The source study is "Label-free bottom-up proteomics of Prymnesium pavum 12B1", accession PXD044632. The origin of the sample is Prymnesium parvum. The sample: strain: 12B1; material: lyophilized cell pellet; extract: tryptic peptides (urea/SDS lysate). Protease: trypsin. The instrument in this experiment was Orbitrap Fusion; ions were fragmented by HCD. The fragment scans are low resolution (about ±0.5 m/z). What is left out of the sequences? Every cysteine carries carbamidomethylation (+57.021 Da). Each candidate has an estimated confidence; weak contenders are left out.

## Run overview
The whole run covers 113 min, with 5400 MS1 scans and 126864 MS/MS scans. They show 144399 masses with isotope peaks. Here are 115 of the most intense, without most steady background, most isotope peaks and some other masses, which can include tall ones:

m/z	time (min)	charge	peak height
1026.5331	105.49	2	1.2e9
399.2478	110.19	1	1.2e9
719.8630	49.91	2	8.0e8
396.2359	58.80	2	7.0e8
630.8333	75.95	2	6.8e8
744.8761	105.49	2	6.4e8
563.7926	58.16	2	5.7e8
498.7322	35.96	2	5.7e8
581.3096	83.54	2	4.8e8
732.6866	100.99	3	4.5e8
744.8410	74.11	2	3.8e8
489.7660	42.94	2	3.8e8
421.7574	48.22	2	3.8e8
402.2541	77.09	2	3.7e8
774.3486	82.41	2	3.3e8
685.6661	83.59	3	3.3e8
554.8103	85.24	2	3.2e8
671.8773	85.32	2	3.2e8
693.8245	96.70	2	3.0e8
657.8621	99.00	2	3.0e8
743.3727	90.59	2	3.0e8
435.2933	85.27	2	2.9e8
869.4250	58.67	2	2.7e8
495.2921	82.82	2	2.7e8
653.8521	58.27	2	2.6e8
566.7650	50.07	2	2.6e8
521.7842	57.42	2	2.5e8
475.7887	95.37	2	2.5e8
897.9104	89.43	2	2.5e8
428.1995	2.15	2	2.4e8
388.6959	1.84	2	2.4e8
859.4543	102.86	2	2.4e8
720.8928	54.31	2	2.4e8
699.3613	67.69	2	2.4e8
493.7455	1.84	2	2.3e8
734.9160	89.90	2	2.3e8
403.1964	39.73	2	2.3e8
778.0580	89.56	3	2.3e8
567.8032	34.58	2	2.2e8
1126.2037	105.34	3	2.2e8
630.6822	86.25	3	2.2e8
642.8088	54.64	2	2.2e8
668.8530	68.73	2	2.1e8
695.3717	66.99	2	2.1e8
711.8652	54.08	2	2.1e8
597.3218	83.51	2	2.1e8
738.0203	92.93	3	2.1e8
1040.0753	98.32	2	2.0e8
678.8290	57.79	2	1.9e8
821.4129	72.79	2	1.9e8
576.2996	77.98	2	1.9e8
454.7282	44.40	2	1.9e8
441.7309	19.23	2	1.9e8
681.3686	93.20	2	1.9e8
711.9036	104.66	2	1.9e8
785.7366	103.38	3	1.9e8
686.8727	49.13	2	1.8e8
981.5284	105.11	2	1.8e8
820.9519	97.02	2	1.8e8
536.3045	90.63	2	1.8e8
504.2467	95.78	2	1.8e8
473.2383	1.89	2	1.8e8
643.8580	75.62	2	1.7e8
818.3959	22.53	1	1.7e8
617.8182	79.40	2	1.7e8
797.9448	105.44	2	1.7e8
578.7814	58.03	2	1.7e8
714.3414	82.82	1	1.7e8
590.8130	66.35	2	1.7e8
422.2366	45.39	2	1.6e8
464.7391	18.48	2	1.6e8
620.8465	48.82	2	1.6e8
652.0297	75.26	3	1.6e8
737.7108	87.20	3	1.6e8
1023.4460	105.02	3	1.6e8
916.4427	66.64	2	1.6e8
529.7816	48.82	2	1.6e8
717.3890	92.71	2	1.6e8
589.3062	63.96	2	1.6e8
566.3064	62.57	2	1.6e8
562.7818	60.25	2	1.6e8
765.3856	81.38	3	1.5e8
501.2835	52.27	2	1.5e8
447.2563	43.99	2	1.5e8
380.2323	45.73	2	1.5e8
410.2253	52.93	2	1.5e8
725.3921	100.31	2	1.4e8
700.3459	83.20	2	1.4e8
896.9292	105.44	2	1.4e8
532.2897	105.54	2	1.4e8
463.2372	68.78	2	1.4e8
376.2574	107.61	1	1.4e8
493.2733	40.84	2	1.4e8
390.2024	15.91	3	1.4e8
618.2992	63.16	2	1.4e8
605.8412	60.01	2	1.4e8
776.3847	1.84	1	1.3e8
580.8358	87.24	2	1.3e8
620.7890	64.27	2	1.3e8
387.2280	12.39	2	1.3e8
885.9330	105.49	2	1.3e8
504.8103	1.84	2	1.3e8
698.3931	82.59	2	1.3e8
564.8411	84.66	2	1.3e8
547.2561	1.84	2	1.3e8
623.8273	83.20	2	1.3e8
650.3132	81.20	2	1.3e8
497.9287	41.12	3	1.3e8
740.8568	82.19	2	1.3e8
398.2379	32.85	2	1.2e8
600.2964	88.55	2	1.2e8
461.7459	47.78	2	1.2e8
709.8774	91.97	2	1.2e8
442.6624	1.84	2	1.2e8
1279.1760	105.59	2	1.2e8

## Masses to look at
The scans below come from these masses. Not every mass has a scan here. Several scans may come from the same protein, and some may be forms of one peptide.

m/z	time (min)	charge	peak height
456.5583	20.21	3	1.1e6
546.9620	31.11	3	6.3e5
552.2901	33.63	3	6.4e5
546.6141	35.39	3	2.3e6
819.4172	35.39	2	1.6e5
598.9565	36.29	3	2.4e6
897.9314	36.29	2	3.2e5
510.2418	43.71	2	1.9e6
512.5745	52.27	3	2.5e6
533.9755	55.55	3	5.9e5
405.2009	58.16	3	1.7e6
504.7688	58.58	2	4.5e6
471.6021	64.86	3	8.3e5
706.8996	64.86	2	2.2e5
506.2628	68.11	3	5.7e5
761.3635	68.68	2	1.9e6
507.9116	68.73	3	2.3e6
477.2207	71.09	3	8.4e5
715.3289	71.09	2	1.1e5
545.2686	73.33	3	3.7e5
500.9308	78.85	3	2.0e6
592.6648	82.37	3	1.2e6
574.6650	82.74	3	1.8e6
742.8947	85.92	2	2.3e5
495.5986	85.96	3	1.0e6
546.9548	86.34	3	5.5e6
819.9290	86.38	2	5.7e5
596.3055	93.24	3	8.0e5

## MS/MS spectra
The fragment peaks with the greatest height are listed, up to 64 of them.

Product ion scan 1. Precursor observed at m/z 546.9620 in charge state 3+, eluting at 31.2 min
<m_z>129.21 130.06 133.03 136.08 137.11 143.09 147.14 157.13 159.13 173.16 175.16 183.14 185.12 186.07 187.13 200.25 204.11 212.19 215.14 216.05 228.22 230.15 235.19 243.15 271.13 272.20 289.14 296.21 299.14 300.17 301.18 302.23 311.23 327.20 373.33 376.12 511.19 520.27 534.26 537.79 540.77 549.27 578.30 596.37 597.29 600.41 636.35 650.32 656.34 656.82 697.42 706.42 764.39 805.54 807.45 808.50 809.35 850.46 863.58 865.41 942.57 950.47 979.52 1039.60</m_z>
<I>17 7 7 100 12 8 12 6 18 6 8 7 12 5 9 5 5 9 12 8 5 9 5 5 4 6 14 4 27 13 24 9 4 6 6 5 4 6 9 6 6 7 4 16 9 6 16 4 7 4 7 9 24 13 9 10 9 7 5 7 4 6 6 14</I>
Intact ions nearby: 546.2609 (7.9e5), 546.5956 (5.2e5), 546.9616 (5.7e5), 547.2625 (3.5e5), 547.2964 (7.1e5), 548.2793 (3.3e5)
Sequence: KVEGSVPHSLAQASTK - very likely
Protein: ER membrane protein complex subunit 1 (AB1Y20_022918, A0AB34JDH1)
Assigned peaks: 129.21 [y1-H2O], 147.14 [y1], 200.25 [a2], 228.22 [b2], 230.15 [y2-H2O], 520.27 [y10 2+], 534.26 [y5], 600.41 [b6], 697.42 [b7], 706.42 [y14 2+], 805.54 [y8], 942.57 [y9], 1039.60 [y10]

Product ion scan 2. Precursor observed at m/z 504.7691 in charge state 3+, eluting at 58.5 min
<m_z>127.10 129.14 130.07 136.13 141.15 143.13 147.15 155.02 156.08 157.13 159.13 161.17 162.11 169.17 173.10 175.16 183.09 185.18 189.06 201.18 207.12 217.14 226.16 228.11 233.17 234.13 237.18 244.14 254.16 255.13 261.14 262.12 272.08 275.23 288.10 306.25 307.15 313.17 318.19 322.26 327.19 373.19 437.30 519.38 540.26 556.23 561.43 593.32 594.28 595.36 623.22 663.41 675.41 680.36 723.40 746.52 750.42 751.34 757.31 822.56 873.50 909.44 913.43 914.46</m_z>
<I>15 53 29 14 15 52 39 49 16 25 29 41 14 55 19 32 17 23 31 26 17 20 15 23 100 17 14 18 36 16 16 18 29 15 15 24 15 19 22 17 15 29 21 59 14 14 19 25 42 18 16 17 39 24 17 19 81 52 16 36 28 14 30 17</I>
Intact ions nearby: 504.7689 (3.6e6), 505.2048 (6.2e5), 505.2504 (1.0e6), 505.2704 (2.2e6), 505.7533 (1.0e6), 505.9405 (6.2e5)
Sequence: no peptide assigned

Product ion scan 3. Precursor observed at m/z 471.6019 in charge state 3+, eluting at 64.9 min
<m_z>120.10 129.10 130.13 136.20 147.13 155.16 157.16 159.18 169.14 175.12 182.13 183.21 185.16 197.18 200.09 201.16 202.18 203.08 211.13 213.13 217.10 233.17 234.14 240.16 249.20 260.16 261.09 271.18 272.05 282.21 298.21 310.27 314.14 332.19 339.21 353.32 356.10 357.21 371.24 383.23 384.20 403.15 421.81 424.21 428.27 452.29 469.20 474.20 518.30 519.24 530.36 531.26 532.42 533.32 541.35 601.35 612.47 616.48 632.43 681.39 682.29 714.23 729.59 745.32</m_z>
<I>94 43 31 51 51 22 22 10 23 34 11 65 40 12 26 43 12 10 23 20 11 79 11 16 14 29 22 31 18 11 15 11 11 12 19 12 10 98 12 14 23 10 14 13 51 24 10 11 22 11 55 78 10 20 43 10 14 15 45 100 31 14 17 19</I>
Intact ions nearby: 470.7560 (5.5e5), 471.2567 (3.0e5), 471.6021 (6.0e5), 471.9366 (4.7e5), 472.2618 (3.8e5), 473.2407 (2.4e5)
Sequence: EKLVSDEALAPLK - near certain
Protein: Lipocalin/cytosolic fatty-acid binding domain-containing protein (AB1Y20_011068, A0AB34IN92)
Assigned peaks: 129.10 [y1-H2O], 147.13 [y1], 240.16 [b2-H2O], 260.16 [y2], 271.18 [y5 2+], 339.21 [y3-H2O], 357.21 [y3], 371.24 [b3 or y7 2+], 428.27 [y4], 452.29 [b4-H2O], 541.35 [y5], 612.47 [y6]

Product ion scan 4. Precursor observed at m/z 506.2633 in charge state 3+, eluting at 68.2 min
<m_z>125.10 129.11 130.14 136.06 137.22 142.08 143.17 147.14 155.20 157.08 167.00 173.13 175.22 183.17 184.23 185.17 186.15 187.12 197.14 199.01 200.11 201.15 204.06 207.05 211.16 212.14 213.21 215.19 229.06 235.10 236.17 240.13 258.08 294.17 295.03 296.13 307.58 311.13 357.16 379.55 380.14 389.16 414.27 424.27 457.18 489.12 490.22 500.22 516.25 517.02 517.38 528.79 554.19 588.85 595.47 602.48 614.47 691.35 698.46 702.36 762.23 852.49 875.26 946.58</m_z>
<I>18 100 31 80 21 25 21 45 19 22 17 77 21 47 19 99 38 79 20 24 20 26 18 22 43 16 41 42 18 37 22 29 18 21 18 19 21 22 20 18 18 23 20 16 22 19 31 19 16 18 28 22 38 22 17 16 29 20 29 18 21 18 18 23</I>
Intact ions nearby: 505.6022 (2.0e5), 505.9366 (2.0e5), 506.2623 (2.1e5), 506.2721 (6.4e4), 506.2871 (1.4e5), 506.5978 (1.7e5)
Sequence: LTVEQALAHPYM(ox)K - near certain
Protein: Mitogen-activated protein kinase (AB1Y20_002178, A0AB34J770)
Assigned peaks: 129.11 [y1-H2O], 136.06 [immonium Y], 147.14 [y1], 187.12 [a2], 197.14 [b2-H2O], 215.19 [b2], 294.17 [y2], 296.13 [b3-H2O], 457.18 [y3], 554.19 [y4], 602.48 [y10 2+], 691.35 [y5], 702.36 [y12 2+], 762.23 [y6], 946.58 [y8]

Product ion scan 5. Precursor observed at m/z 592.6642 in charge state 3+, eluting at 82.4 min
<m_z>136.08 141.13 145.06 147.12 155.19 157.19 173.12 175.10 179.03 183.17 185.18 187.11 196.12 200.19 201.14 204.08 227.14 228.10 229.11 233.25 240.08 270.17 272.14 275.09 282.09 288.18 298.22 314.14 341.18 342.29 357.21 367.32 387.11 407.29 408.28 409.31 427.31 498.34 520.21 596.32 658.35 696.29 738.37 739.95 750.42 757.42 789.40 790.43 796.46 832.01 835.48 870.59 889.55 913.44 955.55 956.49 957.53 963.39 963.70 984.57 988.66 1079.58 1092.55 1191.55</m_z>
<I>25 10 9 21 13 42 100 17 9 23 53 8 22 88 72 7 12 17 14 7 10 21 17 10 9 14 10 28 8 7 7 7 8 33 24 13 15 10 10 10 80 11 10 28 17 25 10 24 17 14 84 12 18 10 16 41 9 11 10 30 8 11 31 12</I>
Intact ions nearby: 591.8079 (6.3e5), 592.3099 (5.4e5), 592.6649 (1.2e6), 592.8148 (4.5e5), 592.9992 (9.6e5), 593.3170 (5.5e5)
Sequence: LAISSLVEKPTVEYAR - near certain
Protein: UTP--glucose-1-phosphate uridylyltransferase (AB1Y20_008093, A0AB34IVV8)
Assigned peaks: 136.08 [immonium Y], 157.19 [a2], 175.10 [y1], 185.18 [b2], 228.10 [y2-H2O], 298.22 [b3], 357.21 [a4], 367.32 [b4-H2O], 407.29 [b8 2+], 520.21 [b10 2+ or y4-H2O], 596.32 [y10 2+], 696.29 [y12 2+], 738.37 [y6], 739.95 [y13 2+], 796.46 [y14 2+], 832.01 [y15 2+], 835.48 [y7], 963.39 [y8], 1092.55 [y9], 1191.55 [y10]

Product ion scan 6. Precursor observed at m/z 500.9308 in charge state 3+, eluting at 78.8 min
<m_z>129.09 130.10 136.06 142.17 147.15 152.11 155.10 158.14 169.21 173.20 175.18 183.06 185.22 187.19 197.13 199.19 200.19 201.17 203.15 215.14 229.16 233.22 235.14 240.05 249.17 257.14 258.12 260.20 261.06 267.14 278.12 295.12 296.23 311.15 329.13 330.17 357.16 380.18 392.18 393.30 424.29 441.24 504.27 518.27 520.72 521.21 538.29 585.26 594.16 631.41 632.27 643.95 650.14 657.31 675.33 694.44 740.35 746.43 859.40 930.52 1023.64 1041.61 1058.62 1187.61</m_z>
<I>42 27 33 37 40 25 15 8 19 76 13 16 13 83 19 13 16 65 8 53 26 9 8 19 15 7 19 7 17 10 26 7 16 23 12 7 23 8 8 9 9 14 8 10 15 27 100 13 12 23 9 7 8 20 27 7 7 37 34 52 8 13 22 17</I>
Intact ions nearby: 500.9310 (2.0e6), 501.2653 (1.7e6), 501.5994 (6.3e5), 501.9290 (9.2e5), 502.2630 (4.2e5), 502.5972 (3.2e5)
Against scan 4, this peptide measures about 16.00 Da lighter. The peaks in common include scan 4's b2 and y1. Shifted by that mass: scan 4's y2 to 278.12, y3 to 441.24, y4 to 538.29, y5 to 675.33, y6 to 746.43.
Sequence: LTVEQALAHPYMK - near certain
Protein: Mitogen-activated protein kinase (AB1Y20_002178, A0AB34J770)
Assigned peaks: 129.09 [y1-H2O], 136.06 [immonium Y], 147.15 [y1], 187.19 [a2], 197.13 [b2-H2O], 215.14 [b2], 260.20 [y2-H2O], 278.12 [y2], 296.23 [b3-H2O], 311.15 [y8 3+], 441.24 [y3], 538.29 [y4], 643.95 [y11 2+], 657.31 [y5-H2O], 675.33 [y5], 694.44 [y12 2+], 746.43 [y6], 859.40 [y7], 930.52 [y8], 1058.62 [y9], 1187.61 [y10]

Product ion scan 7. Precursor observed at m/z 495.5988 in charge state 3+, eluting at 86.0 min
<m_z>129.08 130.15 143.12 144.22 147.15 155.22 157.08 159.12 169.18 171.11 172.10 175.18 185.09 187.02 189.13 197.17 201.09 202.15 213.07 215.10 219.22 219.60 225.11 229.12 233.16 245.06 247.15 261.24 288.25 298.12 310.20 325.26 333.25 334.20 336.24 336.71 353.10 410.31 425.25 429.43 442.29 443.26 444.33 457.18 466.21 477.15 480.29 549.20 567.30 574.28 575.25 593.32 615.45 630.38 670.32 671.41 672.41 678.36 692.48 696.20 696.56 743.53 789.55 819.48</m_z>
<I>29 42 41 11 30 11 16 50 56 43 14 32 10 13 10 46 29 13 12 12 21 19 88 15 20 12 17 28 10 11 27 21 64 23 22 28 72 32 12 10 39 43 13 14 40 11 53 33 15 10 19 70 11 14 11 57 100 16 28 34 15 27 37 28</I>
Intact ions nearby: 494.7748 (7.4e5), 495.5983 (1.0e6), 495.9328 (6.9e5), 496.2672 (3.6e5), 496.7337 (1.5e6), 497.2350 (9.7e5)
Sequence: SHQLTEPVIFWK - near certain
Protein: Clathrin heavy chain linker core motif domain-containing protein (AB1Y20_005213, A0AB34J3M4)
Assigned peaks: 129.08 [y1-H2O], 147.15 [y1], 159.12 [immonium W], 197.17 [a2], 225.11 [b2], 325.26 [a3], 333.25 [y2], 353.10 [b3], 466.21 [b4], 480.29 [y3], 567.30 [b5], 593.32 [y4], 670.32 [b11 2+], 678.36 [b6-H2O], 692.48 [y5], 789.55 [y6]

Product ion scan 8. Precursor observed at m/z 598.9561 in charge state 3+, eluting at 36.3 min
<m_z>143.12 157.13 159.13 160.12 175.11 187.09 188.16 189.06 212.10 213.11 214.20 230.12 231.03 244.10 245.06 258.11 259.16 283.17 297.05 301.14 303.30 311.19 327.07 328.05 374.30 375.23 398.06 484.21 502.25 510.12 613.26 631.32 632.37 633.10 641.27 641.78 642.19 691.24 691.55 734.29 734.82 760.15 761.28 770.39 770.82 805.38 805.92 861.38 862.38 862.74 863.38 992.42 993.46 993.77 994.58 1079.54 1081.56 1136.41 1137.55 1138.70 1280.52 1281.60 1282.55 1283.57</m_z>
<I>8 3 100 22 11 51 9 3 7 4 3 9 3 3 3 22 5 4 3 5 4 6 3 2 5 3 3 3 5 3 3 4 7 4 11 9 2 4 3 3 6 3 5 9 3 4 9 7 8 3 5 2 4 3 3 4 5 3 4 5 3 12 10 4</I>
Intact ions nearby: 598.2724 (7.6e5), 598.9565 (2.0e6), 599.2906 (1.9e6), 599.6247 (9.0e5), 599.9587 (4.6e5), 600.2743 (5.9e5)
Sequence: SVAASVGSGSMTEEQAKR - near certain
Protein: Uncharacterized protein (AB1Y20_006773, A0AB34IZA0)
Assigned peaks: 157.13 [y1-H2O], 159.13 [a2], 175.11 [y1], 187.09 [b2], 230.12 [a3], 258.11 [b3], 301.14 [a4], 303.30 [y2], 311.19 [b4-H2O], 374.30 [y3], 502.25 [y4], 631.32 [y5], 641.27 [b8-H2O or y12 2+], 861.38 [y7], 992.42 [y8], 1079.54 [y9], 1136.41 [y10], 1280.52 [y12]

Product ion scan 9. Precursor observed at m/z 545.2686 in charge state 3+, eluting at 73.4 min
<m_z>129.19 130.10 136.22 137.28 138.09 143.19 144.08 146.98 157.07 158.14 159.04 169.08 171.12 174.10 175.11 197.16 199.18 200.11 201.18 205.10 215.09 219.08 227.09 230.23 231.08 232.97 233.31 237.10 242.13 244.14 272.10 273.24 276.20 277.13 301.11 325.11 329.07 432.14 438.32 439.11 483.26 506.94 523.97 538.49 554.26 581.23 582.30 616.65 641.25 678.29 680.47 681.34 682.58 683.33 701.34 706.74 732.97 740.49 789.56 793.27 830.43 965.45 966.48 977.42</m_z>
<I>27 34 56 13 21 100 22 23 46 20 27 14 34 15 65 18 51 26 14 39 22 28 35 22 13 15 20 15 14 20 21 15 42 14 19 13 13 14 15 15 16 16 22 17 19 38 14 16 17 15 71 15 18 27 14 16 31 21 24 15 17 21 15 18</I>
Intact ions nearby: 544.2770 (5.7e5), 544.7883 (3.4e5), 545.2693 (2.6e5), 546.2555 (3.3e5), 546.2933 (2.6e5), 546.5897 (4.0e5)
Sequence: AVTMEGDHLVFGTTR - near certain
Protein: Cell division control protein 73 C-terminal domain-containing protein (AB1Y20_002144, A0AB34JAU5)
Assigned peaks: 143.19 [a2], 157.07 [y1-H2O], 171.12 [b2], 175.11 [y1], 244.14 [a3], 272.10 [b3], 276.20 [y2], 581.23 [y5], 582.30 [y5 isotope], 616.65 [y11 2+], 680.47 [y6], 681.34 [y6 isotope]

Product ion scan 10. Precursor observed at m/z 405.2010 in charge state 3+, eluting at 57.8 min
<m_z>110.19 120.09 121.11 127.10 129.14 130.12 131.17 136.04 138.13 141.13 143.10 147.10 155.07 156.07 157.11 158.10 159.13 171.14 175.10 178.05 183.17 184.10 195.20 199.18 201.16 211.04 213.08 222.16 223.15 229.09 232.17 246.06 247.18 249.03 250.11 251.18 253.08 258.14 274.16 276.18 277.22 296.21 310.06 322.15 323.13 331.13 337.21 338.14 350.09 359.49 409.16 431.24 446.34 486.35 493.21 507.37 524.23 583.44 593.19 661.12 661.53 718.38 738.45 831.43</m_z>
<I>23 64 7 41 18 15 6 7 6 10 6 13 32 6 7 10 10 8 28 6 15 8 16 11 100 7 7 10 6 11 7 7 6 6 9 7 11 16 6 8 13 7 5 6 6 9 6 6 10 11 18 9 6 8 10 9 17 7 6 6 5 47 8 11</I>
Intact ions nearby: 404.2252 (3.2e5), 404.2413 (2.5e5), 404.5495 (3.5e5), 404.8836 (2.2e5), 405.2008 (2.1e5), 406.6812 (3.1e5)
Sequence: DLGPLGHDYAR - near certain
Protein: Cysteinyl-tRNA ligase anticodon binding domain-containing protein (AB1Y20_005677, A0AB34J786)
Assigned peaks: 110.19 [immonium H], 136.04 [immonium Y], 157.11 [y1-H2O], 158.10 [y1-NH3], 175.10 [y1], 201.16 [a2], 211.04 [b2-H2O], 229.09 [b2], 246.06 [y2], 258.14 [a3], 277.22 [b6 2+], 331.13 [y5 2+], 409.16 [y3], 493.21 [y9 2+], 524.23 [y4], 718.38 [y6], 831.43 [y7]

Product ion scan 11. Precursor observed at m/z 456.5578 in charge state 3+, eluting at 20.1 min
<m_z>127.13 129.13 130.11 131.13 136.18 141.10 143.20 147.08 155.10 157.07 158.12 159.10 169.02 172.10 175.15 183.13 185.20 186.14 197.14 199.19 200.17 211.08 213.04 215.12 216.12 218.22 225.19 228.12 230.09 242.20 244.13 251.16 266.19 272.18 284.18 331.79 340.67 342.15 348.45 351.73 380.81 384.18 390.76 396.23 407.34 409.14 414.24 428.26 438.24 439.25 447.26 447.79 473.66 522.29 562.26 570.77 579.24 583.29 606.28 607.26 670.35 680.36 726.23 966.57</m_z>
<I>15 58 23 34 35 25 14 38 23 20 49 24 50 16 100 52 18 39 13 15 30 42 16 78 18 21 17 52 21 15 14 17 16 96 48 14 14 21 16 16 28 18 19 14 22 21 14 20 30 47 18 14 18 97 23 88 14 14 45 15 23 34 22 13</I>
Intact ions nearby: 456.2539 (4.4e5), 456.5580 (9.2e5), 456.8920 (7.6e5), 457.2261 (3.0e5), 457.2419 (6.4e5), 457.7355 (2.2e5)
Sequence: LNPPEDEQGGRR - near certain
Protein: T-complex protein 1 subunit alpha (AB1Y20_007329, A0AB34IV01)
Assigned peaks: 157.07 [y1-H2O], 175.15 [y1], 200.17 [a2], 228.12 [b2], 351.73 [y6 2+], 409.14 [y7 2+], 428.26 [y4-NH3], 473.66 [y8 2+], 522.29 [y9 2+], 570.77 [y10 2+]

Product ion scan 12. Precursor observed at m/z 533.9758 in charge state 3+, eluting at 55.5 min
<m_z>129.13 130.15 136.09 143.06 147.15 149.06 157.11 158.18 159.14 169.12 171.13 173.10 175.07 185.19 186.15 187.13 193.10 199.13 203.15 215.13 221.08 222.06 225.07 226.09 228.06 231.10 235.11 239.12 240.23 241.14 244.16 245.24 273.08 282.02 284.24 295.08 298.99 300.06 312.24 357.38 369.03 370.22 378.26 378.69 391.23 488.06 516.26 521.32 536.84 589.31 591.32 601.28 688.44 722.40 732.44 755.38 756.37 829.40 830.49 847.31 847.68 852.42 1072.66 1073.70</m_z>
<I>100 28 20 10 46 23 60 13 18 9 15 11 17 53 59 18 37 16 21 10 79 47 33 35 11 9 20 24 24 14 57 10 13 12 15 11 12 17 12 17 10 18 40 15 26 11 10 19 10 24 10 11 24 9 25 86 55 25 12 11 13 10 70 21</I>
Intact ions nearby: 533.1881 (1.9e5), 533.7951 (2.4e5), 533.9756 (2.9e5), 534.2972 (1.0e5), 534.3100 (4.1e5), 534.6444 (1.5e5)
Sequence: IAASGKPGPVHLDLPK - near certain
Protein: Acetolactate synthase (AB1Y20_005076, A0AB34J562)
Assigned peaks: 129.13 [y1-H2O], 147.15 [y1], 157.11 [a2], 185.19 [b2], 226.09 [y2-H2O], 244.16 [y2], 357.38 [y3], 536.84 [y10 2+], 601.28 [y11 2+], 722.40 [y6], 1072.66 [y10], 1073.70 [y10 isotope]

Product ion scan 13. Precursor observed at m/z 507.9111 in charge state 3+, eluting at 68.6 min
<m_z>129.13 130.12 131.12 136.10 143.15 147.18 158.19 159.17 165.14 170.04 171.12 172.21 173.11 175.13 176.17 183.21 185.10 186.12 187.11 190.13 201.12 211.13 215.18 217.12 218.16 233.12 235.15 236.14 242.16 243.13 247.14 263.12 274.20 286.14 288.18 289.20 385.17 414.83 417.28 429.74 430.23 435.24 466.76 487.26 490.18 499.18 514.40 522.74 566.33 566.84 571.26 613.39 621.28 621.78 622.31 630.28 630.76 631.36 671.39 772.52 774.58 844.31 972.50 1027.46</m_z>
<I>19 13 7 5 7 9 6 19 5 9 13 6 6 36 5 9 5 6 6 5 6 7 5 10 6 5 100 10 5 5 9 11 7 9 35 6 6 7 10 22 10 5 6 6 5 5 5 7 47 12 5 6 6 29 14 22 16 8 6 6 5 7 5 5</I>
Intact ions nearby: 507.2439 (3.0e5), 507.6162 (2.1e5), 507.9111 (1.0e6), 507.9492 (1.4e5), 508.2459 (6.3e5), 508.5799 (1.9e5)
Sequence: DFQSADAVRDELR - near certain
Protein: Cysteinyl-tRNA ligase anticodon binding domain-containing protein (AB1Y20_005677, A0AB34J786)
Assigned peaks: 158.19 [y1-NH3], 175.13 [y1], 235.15 [a2], 263.12 [b2], 288.18 [y2], 417.28 [y3], 429.74 [y7 2+], 522.74 [y9 2+], 566.33 [y10 2+], 621.78 [y11-NH3 2+ or y11-H2O 2+], 630.28 [y11 2+], 671.39 [y5-NH3], 972.50 [b9-H2O]

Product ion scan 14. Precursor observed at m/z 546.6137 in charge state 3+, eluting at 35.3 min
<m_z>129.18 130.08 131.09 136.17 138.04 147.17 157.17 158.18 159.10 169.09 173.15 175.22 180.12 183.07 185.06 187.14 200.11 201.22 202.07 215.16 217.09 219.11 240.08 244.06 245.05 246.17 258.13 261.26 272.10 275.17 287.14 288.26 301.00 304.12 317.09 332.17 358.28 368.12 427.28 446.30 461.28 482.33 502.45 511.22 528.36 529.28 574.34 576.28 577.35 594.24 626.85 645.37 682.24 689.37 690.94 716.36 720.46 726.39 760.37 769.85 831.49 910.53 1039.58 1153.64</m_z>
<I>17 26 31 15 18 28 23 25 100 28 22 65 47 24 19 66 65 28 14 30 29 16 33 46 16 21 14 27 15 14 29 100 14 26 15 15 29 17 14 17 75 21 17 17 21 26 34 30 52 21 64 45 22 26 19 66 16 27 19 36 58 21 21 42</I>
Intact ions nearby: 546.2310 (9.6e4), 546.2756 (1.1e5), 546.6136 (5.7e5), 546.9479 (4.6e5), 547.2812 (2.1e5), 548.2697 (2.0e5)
Sequence: VSAQVNEGHAAIGATGR - near certain
Protein: EF-hand domain-containing protein (AB1Y20_003369, A0AB34JBD5)
Assigned peaks: 157.17 [y1-H2O], 159.10 [a2], 169.09 [b2-H2O], 175.22 [y1], 187.14 [b2], 215.16 [y2-NH3], 258.13 [b3], 358.28 [a4], 427.28 [y9 2+], 461.28 [y5], 574.34 [y6], 577.35 [y12 2+], 626.85 [y13 2+], 645.37 [y7], 690.94 [y14 2+], 716.36 [y8], 726.39 [y15 2+], 769.85 [y16 2+], 910.53 [y10], 1039.58 [y11], 1153.64 [y12]

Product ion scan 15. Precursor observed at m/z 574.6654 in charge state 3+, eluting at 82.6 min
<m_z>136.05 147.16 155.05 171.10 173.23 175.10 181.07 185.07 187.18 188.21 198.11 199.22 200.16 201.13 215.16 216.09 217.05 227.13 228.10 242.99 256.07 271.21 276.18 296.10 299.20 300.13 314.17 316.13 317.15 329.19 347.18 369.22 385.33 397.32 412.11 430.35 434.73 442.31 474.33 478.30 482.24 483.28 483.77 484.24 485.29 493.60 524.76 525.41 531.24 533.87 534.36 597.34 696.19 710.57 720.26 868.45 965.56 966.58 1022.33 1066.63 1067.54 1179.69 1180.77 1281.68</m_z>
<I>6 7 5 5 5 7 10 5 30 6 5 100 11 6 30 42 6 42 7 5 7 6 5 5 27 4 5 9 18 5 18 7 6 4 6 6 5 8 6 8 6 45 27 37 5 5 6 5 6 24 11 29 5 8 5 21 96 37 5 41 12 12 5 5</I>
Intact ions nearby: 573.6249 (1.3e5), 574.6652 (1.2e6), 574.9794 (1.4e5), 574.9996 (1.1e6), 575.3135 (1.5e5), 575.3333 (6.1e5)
Sequence: LLSQTITPGTILHATR - near certain
Protein: ER membrane protein complex subunit 1 (AB1Y20_022918, A0AB34JDH1)
Assigned peaks: 175.10 [y1], 199.22 [a2], 227.13 [b2], 276.18 [y2], 296.10 [b3-H2O], 299.20 [y5 2+], 314.17 [b3], 329.19 [y3-H2O], 347.18 [y3], 434.73 [y8 2+], 442.31 [b4], 474.33 [y9-H2O 2+], 483.28 [y9 2+], 484.24 [y4], 485.29 [y4 isotope], 524.76 [y10-H2O 2+], 533.87 [y10 2+], 597.34 [y5], 710.57 [y6], 868.45 [y8], 965.56 [y9], 966.58 [y9 isotope], 1066.63 [y10], 1067.54 [y10 isotope], 1179.69 [y11], 1180.77 [y11 isotope]

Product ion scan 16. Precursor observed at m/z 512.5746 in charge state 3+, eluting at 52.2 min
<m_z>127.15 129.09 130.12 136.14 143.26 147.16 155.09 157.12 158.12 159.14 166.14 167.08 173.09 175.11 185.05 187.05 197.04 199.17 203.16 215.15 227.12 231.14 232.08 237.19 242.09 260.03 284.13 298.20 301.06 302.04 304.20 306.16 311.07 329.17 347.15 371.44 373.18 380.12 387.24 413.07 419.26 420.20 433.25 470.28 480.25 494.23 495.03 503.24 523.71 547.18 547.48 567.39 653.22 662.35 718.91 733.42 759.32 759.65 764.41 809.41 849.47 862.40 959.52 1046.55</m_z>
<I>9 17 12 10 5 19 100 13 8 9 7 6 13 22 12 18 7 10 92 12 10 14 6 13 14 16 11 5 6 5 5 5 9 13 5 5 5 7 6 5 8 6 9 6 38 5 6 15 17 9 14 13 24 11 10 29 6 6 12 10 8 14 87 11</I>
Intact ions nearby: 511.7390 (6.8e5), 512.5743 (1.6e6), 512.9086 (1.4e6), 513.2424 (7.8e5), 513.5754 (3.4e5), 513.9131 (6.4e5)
Sequence: VMGDSSPEADKLMR - near certain
Protein: Thioredoxin domain-containing protein (AB1Y20_008236, A0AB34IWA8)
Assigned peaks: 157.12 [y1-H2O], 175.11 [y1], 203.16 [a2], 231.14 [b2], 306.16 [y2], 419.26 [y3], 480.25 [y8 2+], 523.71 [y9 2+], 547.48 [y4], 567.39 [y10 2+], 653.22 [y12 2+], 662.35 [y5], 718.91 [y13 2+], 733.42 [y6], 862.40 [y7], 959.52 [y8], 1046.55 [y9]

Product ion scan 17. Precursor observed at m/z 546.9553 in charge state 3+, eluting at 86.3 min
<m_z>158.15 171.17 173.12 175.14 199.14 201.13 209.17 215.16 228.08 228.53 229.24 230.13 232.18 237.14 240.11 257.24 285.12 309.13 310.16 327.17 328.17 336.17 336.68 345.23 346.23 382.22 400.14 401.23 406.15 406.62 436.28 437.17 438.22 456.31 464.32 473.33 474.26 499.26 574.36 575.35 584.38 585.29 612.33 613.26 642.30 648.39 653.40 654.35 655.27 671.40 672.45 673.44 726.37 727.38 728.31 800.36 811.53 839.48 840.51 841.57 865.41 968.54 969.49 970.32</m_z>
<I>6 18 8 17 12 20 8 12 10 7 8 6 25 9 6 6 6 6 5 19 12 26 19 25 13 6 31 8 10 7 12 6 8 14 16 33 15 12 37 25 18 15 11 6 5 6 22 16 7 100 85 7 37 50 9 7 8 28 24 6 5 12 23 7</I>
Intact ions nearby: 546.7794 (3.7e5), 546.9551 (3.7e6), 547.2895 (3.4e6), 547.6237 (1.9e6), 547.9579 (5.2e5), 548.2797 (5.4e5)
Sequence: GGLVHFDIEPTQIGR - near certain
Protein: Acetolactate synthase (AB1Y20_005076, A0AB34J562)
Assigned peaks: 158.15 [y1-NH3], 173.12 [y3 2+], 175.14 [y1], 215.16 [y2-NH3], 228.08 [b3], 232.18 [y2], 237.14 [y4 2+], 309.13 [b4-H2O], 327.17 [b4 or y3-H2O], 336.17 [y6 2+], 345.23 [y3], 436.28 [a5], 456.31 [y4-NH3], 464.32 [b5], 473.33 [y4], 574.36 [y5], 653.40 [y6-H2O], 671.40 [y6], 726.37 [b7], 800.36 [y7], 839.48 [b8], 968.54 [b9]

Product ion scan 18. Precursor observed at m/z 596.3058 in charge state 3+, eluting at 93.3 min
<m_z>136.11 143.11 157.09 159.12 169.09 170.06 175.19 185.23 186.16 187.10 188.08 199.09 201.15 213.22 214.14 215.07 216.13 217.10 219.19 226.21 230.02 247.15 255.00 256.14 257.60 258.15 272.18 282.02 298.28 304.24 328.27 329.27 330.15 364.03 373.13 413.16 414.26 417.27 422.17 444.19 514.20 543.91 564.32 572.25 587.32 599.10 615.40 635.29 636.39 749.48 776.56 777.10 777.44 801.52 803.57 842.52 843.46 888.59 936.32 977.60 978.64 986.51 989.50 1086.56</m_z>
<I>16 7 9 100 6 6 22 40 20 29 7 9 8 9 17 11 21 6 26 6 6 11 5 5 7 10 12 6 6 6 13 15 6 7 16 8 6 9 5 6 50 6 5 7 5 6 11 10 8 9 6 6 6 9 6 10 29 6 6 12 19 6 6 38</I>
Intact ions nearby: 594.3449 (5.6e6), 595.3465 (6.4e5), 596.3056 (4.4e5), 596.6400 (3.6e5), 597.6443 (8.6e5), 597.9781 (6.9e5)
Sequence: DAWLSKPTSWTPLER - near certain
Protein: cysteine--tRNA ligase (AB1Y20_019491, A0AB34JUA8)
Assigned peaks: 157.09 [y1-H2O], 159.12 [immonium W], 169.09 [b2-H2O], 175.19 [y1], 187.10 [b2], 258.15 [y4 2+], 304.24 [y2], 373.13 [b3], 417.27 [y3], 514.20 [y4], 543.91 [y9 2+], 615.40 [y5], 801.52 [y6], 888.59 [y7], 986.51 [b9], 989.50 [y8], 1086.56 [y9]

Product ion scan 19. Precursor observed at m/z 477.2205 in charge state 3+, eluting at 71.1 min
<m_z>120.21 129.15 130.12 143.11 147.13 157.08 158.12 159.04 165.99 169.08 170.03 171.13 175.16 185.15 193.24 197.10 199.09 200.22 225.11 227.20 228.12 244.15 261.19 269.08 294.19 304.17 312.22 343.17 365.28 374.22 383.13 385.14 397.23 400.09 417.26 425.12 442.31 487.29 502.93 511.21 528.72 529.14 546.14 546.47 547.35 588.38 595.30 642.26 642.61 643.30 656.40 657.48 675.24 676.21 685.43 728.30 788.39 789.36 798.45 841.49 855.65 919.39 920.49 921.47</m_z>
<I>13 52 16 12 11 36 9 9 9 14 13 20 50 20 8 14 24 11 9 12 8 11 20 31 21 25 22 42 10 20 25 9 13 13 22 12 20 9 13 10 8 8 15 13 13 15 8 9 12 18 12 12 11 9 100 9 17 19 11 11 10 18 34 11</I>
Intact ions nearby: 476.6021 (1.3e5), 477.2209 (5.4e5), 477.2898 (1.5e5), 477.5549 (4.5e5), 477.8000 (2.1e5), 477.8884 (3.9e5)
Sequence: GANMHMLEEIER - near certain
Protein: T-complex protein 1 subunit alpha (AB1Y20_007329, A0AB34IV01)
Assigned peaks: 129.15 [b2], 157.08 [y1-H2O], 175.16 [y1], 225.11 [b3-H2O], 304.17 [y2], 374.22 [b4], 417.26 [y3], 511.21 [b5], 528.72 [y8 2+], 642.26 [b6], 675.24 [y5], 788.39 [y6], 919.39 [y7]

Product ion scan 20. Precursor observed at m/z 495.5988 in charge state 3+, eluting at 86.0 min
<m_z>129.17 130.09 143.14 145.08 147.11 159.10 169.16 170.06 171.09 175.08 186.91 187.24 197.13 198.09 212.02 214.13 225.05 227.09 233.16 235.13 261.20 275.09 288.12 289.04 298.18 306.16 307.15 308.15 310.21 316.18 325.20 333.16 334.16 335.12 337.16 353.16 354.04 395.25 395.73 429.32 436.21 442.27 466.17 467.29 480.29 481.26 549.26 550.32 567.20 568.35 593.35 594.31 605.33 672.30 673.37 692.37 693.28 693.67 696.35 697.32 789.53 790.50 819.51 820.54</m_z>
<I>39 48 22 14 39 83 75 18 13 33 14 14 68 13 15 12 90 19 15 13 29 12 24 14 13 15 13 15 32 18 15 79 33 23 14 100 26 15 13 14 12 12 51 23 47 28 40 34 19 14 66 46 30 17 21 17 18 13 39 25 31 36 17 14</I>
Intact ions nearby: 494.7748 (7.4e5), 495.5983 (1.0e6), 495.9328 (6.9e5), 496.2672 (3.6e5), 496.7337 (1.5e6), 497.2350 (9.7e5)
The same precursor as scan 7 and at about the same time. Recurring here: scan 7's b3, b4, y1, y2, y3, y4, y5 and y6.
Sequence: SHQLTEPVIFWK - near certain
Protein: Clathrin heavy chain linker core motif domain-containing protein (AB1Y20_005213, A0AB34J3M4)
Assigned peaks: 129.17 [y1-H2O], 147.11 [y1], 159.10 [immonium W], 197.13 [a2], 225.05 [b2], 316.18 [y2-NH3], 325.20 [a3], 333.16 [y2], 353.16 [b3], 354.04 [b3 isotope], 395.25 [y6 2+], 466.17 [b4], 480.29 [y3], 549.26 [b5-H2O], 567.20 [b5 or y9 2+], 593.35 [y4], 692.37 [y5], 696.35 [b6], 789.53 [y6]

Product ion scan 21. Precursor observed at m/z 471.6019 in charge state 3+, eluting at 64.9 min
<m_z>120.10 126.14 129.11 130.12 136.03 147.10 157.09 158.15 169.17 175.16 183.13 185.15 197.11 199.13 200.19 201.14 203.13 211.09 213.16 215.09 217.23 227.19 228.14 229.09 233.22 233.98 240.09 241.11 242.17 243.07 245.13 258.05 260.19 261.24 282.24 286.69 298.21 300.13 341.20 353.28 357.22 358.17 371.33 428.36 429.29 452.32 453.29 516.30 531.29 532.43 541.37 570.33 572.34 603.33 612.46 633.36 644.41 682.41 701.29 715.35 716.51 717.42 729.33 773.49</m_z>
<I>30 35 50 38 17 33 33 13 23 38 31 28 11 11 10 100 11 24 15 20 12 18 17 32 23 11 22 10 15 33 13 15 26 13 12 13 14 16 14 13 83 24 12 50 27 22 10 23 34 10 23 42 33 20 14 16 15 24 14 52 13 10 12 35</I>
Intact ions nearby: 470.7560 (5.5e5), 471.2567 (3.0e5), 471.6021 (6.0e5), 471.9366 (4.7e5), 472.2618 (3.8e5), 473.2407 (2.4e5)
Same precursor as scan 3 and at about the same time. Shared peaks include that scan's y1, y2, y3, y4, y5 and y6.
Sequence: EKLVSDEALAPLK - near certain
Protein: Lipocalin/cytosolic fatty-acid binding domain-containing protein (AB1Y20_011068, A0AB34IN92)
Assigned peaks: 129.11 [y1-H2O], 147.10 [y1], 240.09 [b2-H2O], 242.17 [y2-H2O], 258.05 [b2], 260.19 [y2], 353.28 [b3-H2O], 357.22 [y3], 358.17 [y3 isotope], 371.33 [y7 2+ or b3], 428.36 [y4], 452.32 [b4-H2O], 541.37 [y5], 612.46 [y6]

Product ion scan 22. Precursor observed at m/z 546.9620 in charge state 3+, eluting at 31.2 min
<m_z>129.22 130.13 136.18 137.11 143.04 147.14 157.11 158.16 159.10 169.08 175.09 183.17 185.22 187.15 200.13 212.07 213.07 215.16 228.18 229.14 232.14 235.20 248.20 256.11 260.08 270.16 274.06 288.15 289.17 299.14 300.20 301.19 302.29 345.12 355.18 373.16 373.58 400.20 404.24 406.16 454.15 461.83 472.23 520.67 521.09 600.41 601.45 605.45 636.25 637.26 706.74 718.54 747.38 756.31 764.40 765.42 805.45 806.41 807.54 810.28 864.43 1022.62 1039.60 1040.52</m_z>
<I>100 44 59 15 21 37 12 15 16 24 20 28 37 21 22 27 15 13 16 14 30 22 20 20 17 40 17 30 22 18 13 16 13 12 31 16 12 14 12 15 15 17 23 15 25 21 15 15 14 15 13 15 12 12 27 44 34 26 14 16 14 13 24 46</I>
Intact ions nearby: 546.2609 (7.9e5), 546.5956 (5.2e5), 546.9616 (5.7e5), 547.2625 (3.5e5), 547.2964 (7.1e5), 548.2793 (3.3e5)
The same precursor as scan 1 and at about the same time. Recurring here: that scan's b2, b6, y1, y8, y10, y10 2+ and y14 2+.
Sequence: KVEGSVPHSLAQASTK - near certain
Protein: ER membrane protein complex subunit 1 (AB1Y20_022918, A0AB34JDH1)
Assigned peaks: 129.22 [y1-H2O], 147.14 [y1], 200.13 [a2], 228.18 [b2], 248.20 [y2], 406.16 [y4], 472.23 [y9 2+], 520.67 [y10 2+], 600.41 [b6], 605.45 [y6], 706.74 [y14 2+], 718.54 [y7], 756.31 [y15 2+], 805.45 [y8], 1039.60 [y10]

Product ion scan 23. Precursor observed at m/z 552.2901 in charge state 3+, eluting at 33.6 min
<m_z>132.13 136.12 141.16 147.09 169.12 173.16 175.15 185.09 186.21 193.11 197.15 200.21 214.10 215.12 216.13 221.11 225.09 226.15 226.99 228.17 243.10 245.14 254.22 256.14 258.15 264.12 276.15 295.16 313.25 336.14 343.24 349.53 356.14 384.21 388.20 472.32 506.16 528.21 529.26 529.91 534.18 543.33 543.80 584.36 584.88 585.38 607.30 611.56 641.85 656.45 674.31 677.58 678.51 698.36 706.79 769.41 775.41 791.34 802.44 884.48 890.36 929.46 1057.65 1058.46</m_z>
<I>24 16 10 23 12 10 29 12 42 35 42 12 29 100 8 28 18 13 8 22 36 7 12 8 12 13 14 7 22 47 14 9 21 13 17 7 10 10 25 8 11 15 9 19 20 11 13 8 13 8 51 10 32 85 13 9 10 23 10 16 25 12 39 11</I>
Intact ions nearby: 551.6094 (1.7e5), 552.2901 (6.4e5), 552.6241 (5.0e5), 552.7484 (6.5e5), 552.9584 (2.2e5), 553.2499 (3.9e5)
Sequence: EILNQPSAKPATEEK - near certain
Protein: EF-hand domain-containing protein (AB1Y20_003369, A0AB34JBD5)
Assigned peaks: 147.09 [y1], 215.12 [a2], 225.09 [b2-H2O], 243.10 [b2], 258.15 [y2-H2O], 276.15 [y2], 356.14 [b3], 388.20 [y3-NH3], 506.16 [y4], 529.26 [y10 2+], 674.31 [y6], 706.79 [y13 2+], 802.44 [y7], 1057.65 [y10], 1058.46 [y10 isotope]

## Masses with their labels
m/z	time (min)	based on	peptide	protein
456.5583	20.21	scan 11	LNPPEDEQGGRR	T-complex protein 1 subunit alpha (A0AB34IV01)
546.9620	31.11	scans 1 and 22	KVEGSVPHSLAQASTK	ER membrane protein complex subunit 1 (A0AB34JDH1)
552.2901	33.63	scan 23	EILNQPSAKPATEEK	EF-hand domain-containing protein (A0AB34JBD5)
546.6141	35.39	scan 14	VSAQVNEGHAAIGATGR	EF-hand domain-containing protein (A0AB34JBD5)
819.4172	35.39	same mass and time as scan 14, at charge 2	VSAQVNEGHAAIGATGR	EF-hand domain-containing protein (A0AB34JBD5)
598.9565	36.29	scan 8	SVAASVGSGSMTEEQAKR	Uncharacterized protein (A0AB34IZA0)
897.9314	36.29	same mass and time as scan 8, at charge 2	SVAASVGSGSMTEEQAKR	Uncharacterized protein (A0AB34IZA0)
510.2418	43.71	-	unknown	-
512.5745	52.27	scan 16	VMGDSSPEADKLMR	Thioredoxin domain-containing protein (A0AB34IWA8)
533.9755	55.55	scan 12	IAASGKPGPVHLDLPK	Acetolactate synthase (A0AB34J562)
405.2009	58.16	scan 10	DLGPLGHDYAR	Cysteinyl-tRNA ligase anticodon binding domain-containing protein (A0AB34J786)
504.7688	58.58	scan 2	unknown	-
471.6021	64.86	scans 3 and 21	EKLVSDEALAPLK	Lipocalin/cytosolic fatty-acid binding domain-containing protein (A0AB34IN92)
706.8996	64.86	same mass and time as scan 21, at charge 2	EKLVSDEALAPLK	Lipocalin/cytosolic fatty-acid binding domain-containing protein (A0AB34IN92)
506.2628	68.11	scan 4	LTVEQALAHPYM(ox)K	Mitogen-activated protein kinase (A0AB34J770)
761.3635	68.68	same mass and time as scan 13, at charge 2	DFQSADAVRDELR	Cysteinyl-tRNA ligase anticodon binding domain-containing protein (A0AB34J786)
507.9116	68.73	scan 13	DFQSADAVRDELR	Cysteinyl-tRNA ligase anticodon binding domain-containing protein (A0AB34J786)
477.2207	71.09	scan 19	GANMHMLEEIER	T-complex protein 1 subunit alpha (A0AB34IV01)
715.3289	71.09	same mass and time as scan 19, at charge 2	GANMHMLEEIER	T-complex protein 1 subunit alpha (A0AB34IV01)
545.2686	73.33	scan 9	AVTMEGDHLVFGTTR	Cell division control protein 73 C-terminal domain-containing protein (A0AB34JAU5)
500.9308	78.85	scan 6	LTVEQALAHPYMK	Mitogen-activated protein kinase (A0AB34J770)
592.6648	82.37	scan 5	LAISSLVEKPTVEYAR	UTP--glucose-1-phosphate uridylyltransferase (A0AB34IVV8)
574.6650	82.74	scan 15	LLSQTITPGTILHATR	ER membrane protein complex subunit 1 (A0AB34JDH1)
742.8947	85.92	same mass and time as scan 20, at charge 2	SHQLTEPVIFWK	Clathrin heavy chain linker core motif domain-containing protein (A0AB34J3M4)
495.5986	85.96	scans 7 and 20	SHQLTEPVIFWK	Clathrin heavy chain linker core motif domain-containing protein (A0AB34J3M4)
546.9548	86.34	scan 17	GGLVHFDIEPTQIGR	Acetolactate synthase (A0AB34J562)
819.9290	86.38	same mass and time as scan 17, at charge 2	GGLVHFDIEPTQIGR	Acetolactate synthase (A0AB34J562)
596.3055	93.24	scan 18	DAWLSKPTSWTPLER	cysteine--tRNA ligase (A0AB34JUA8)

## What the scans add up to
- Scans 1, 15 and 22: 2 peptides of ER membrane protein complex subunit 1 (AB1Y20_022918, A0AB34JDH1). These scans cover residues 340-355 and 592-607 of its 997 residues.
- Scans 10 and 13: 2 peptides of Cysteinyl-tRNA ligase anticodon binding domain-containing protein (AB1Y20_005677, A0AB34J786). These scans cover residues 220-232 and 342-352 of its 547 residues.
- Scans 11 and 19: 2 peptides of T-complex protein 1 subunit alpha (AB1Y20_007329, A0AB34IV01). These scans cover residues 383-394 and 537-548 of its 548 residues.
- Scans 12 and 17: 2 peptides of Acetolactate synthase (AB1Y20_005076, A0AB34J562). These scans cover residues 187-202 and 339-353 of its 621 residues.
- Scans 14 and 23: 2 peptides of EF-hand domain-containing protein (AB1Y20_003369, A0AB34JBD5). These scans cover residues 54-68 and 93-109 of its 246 residues.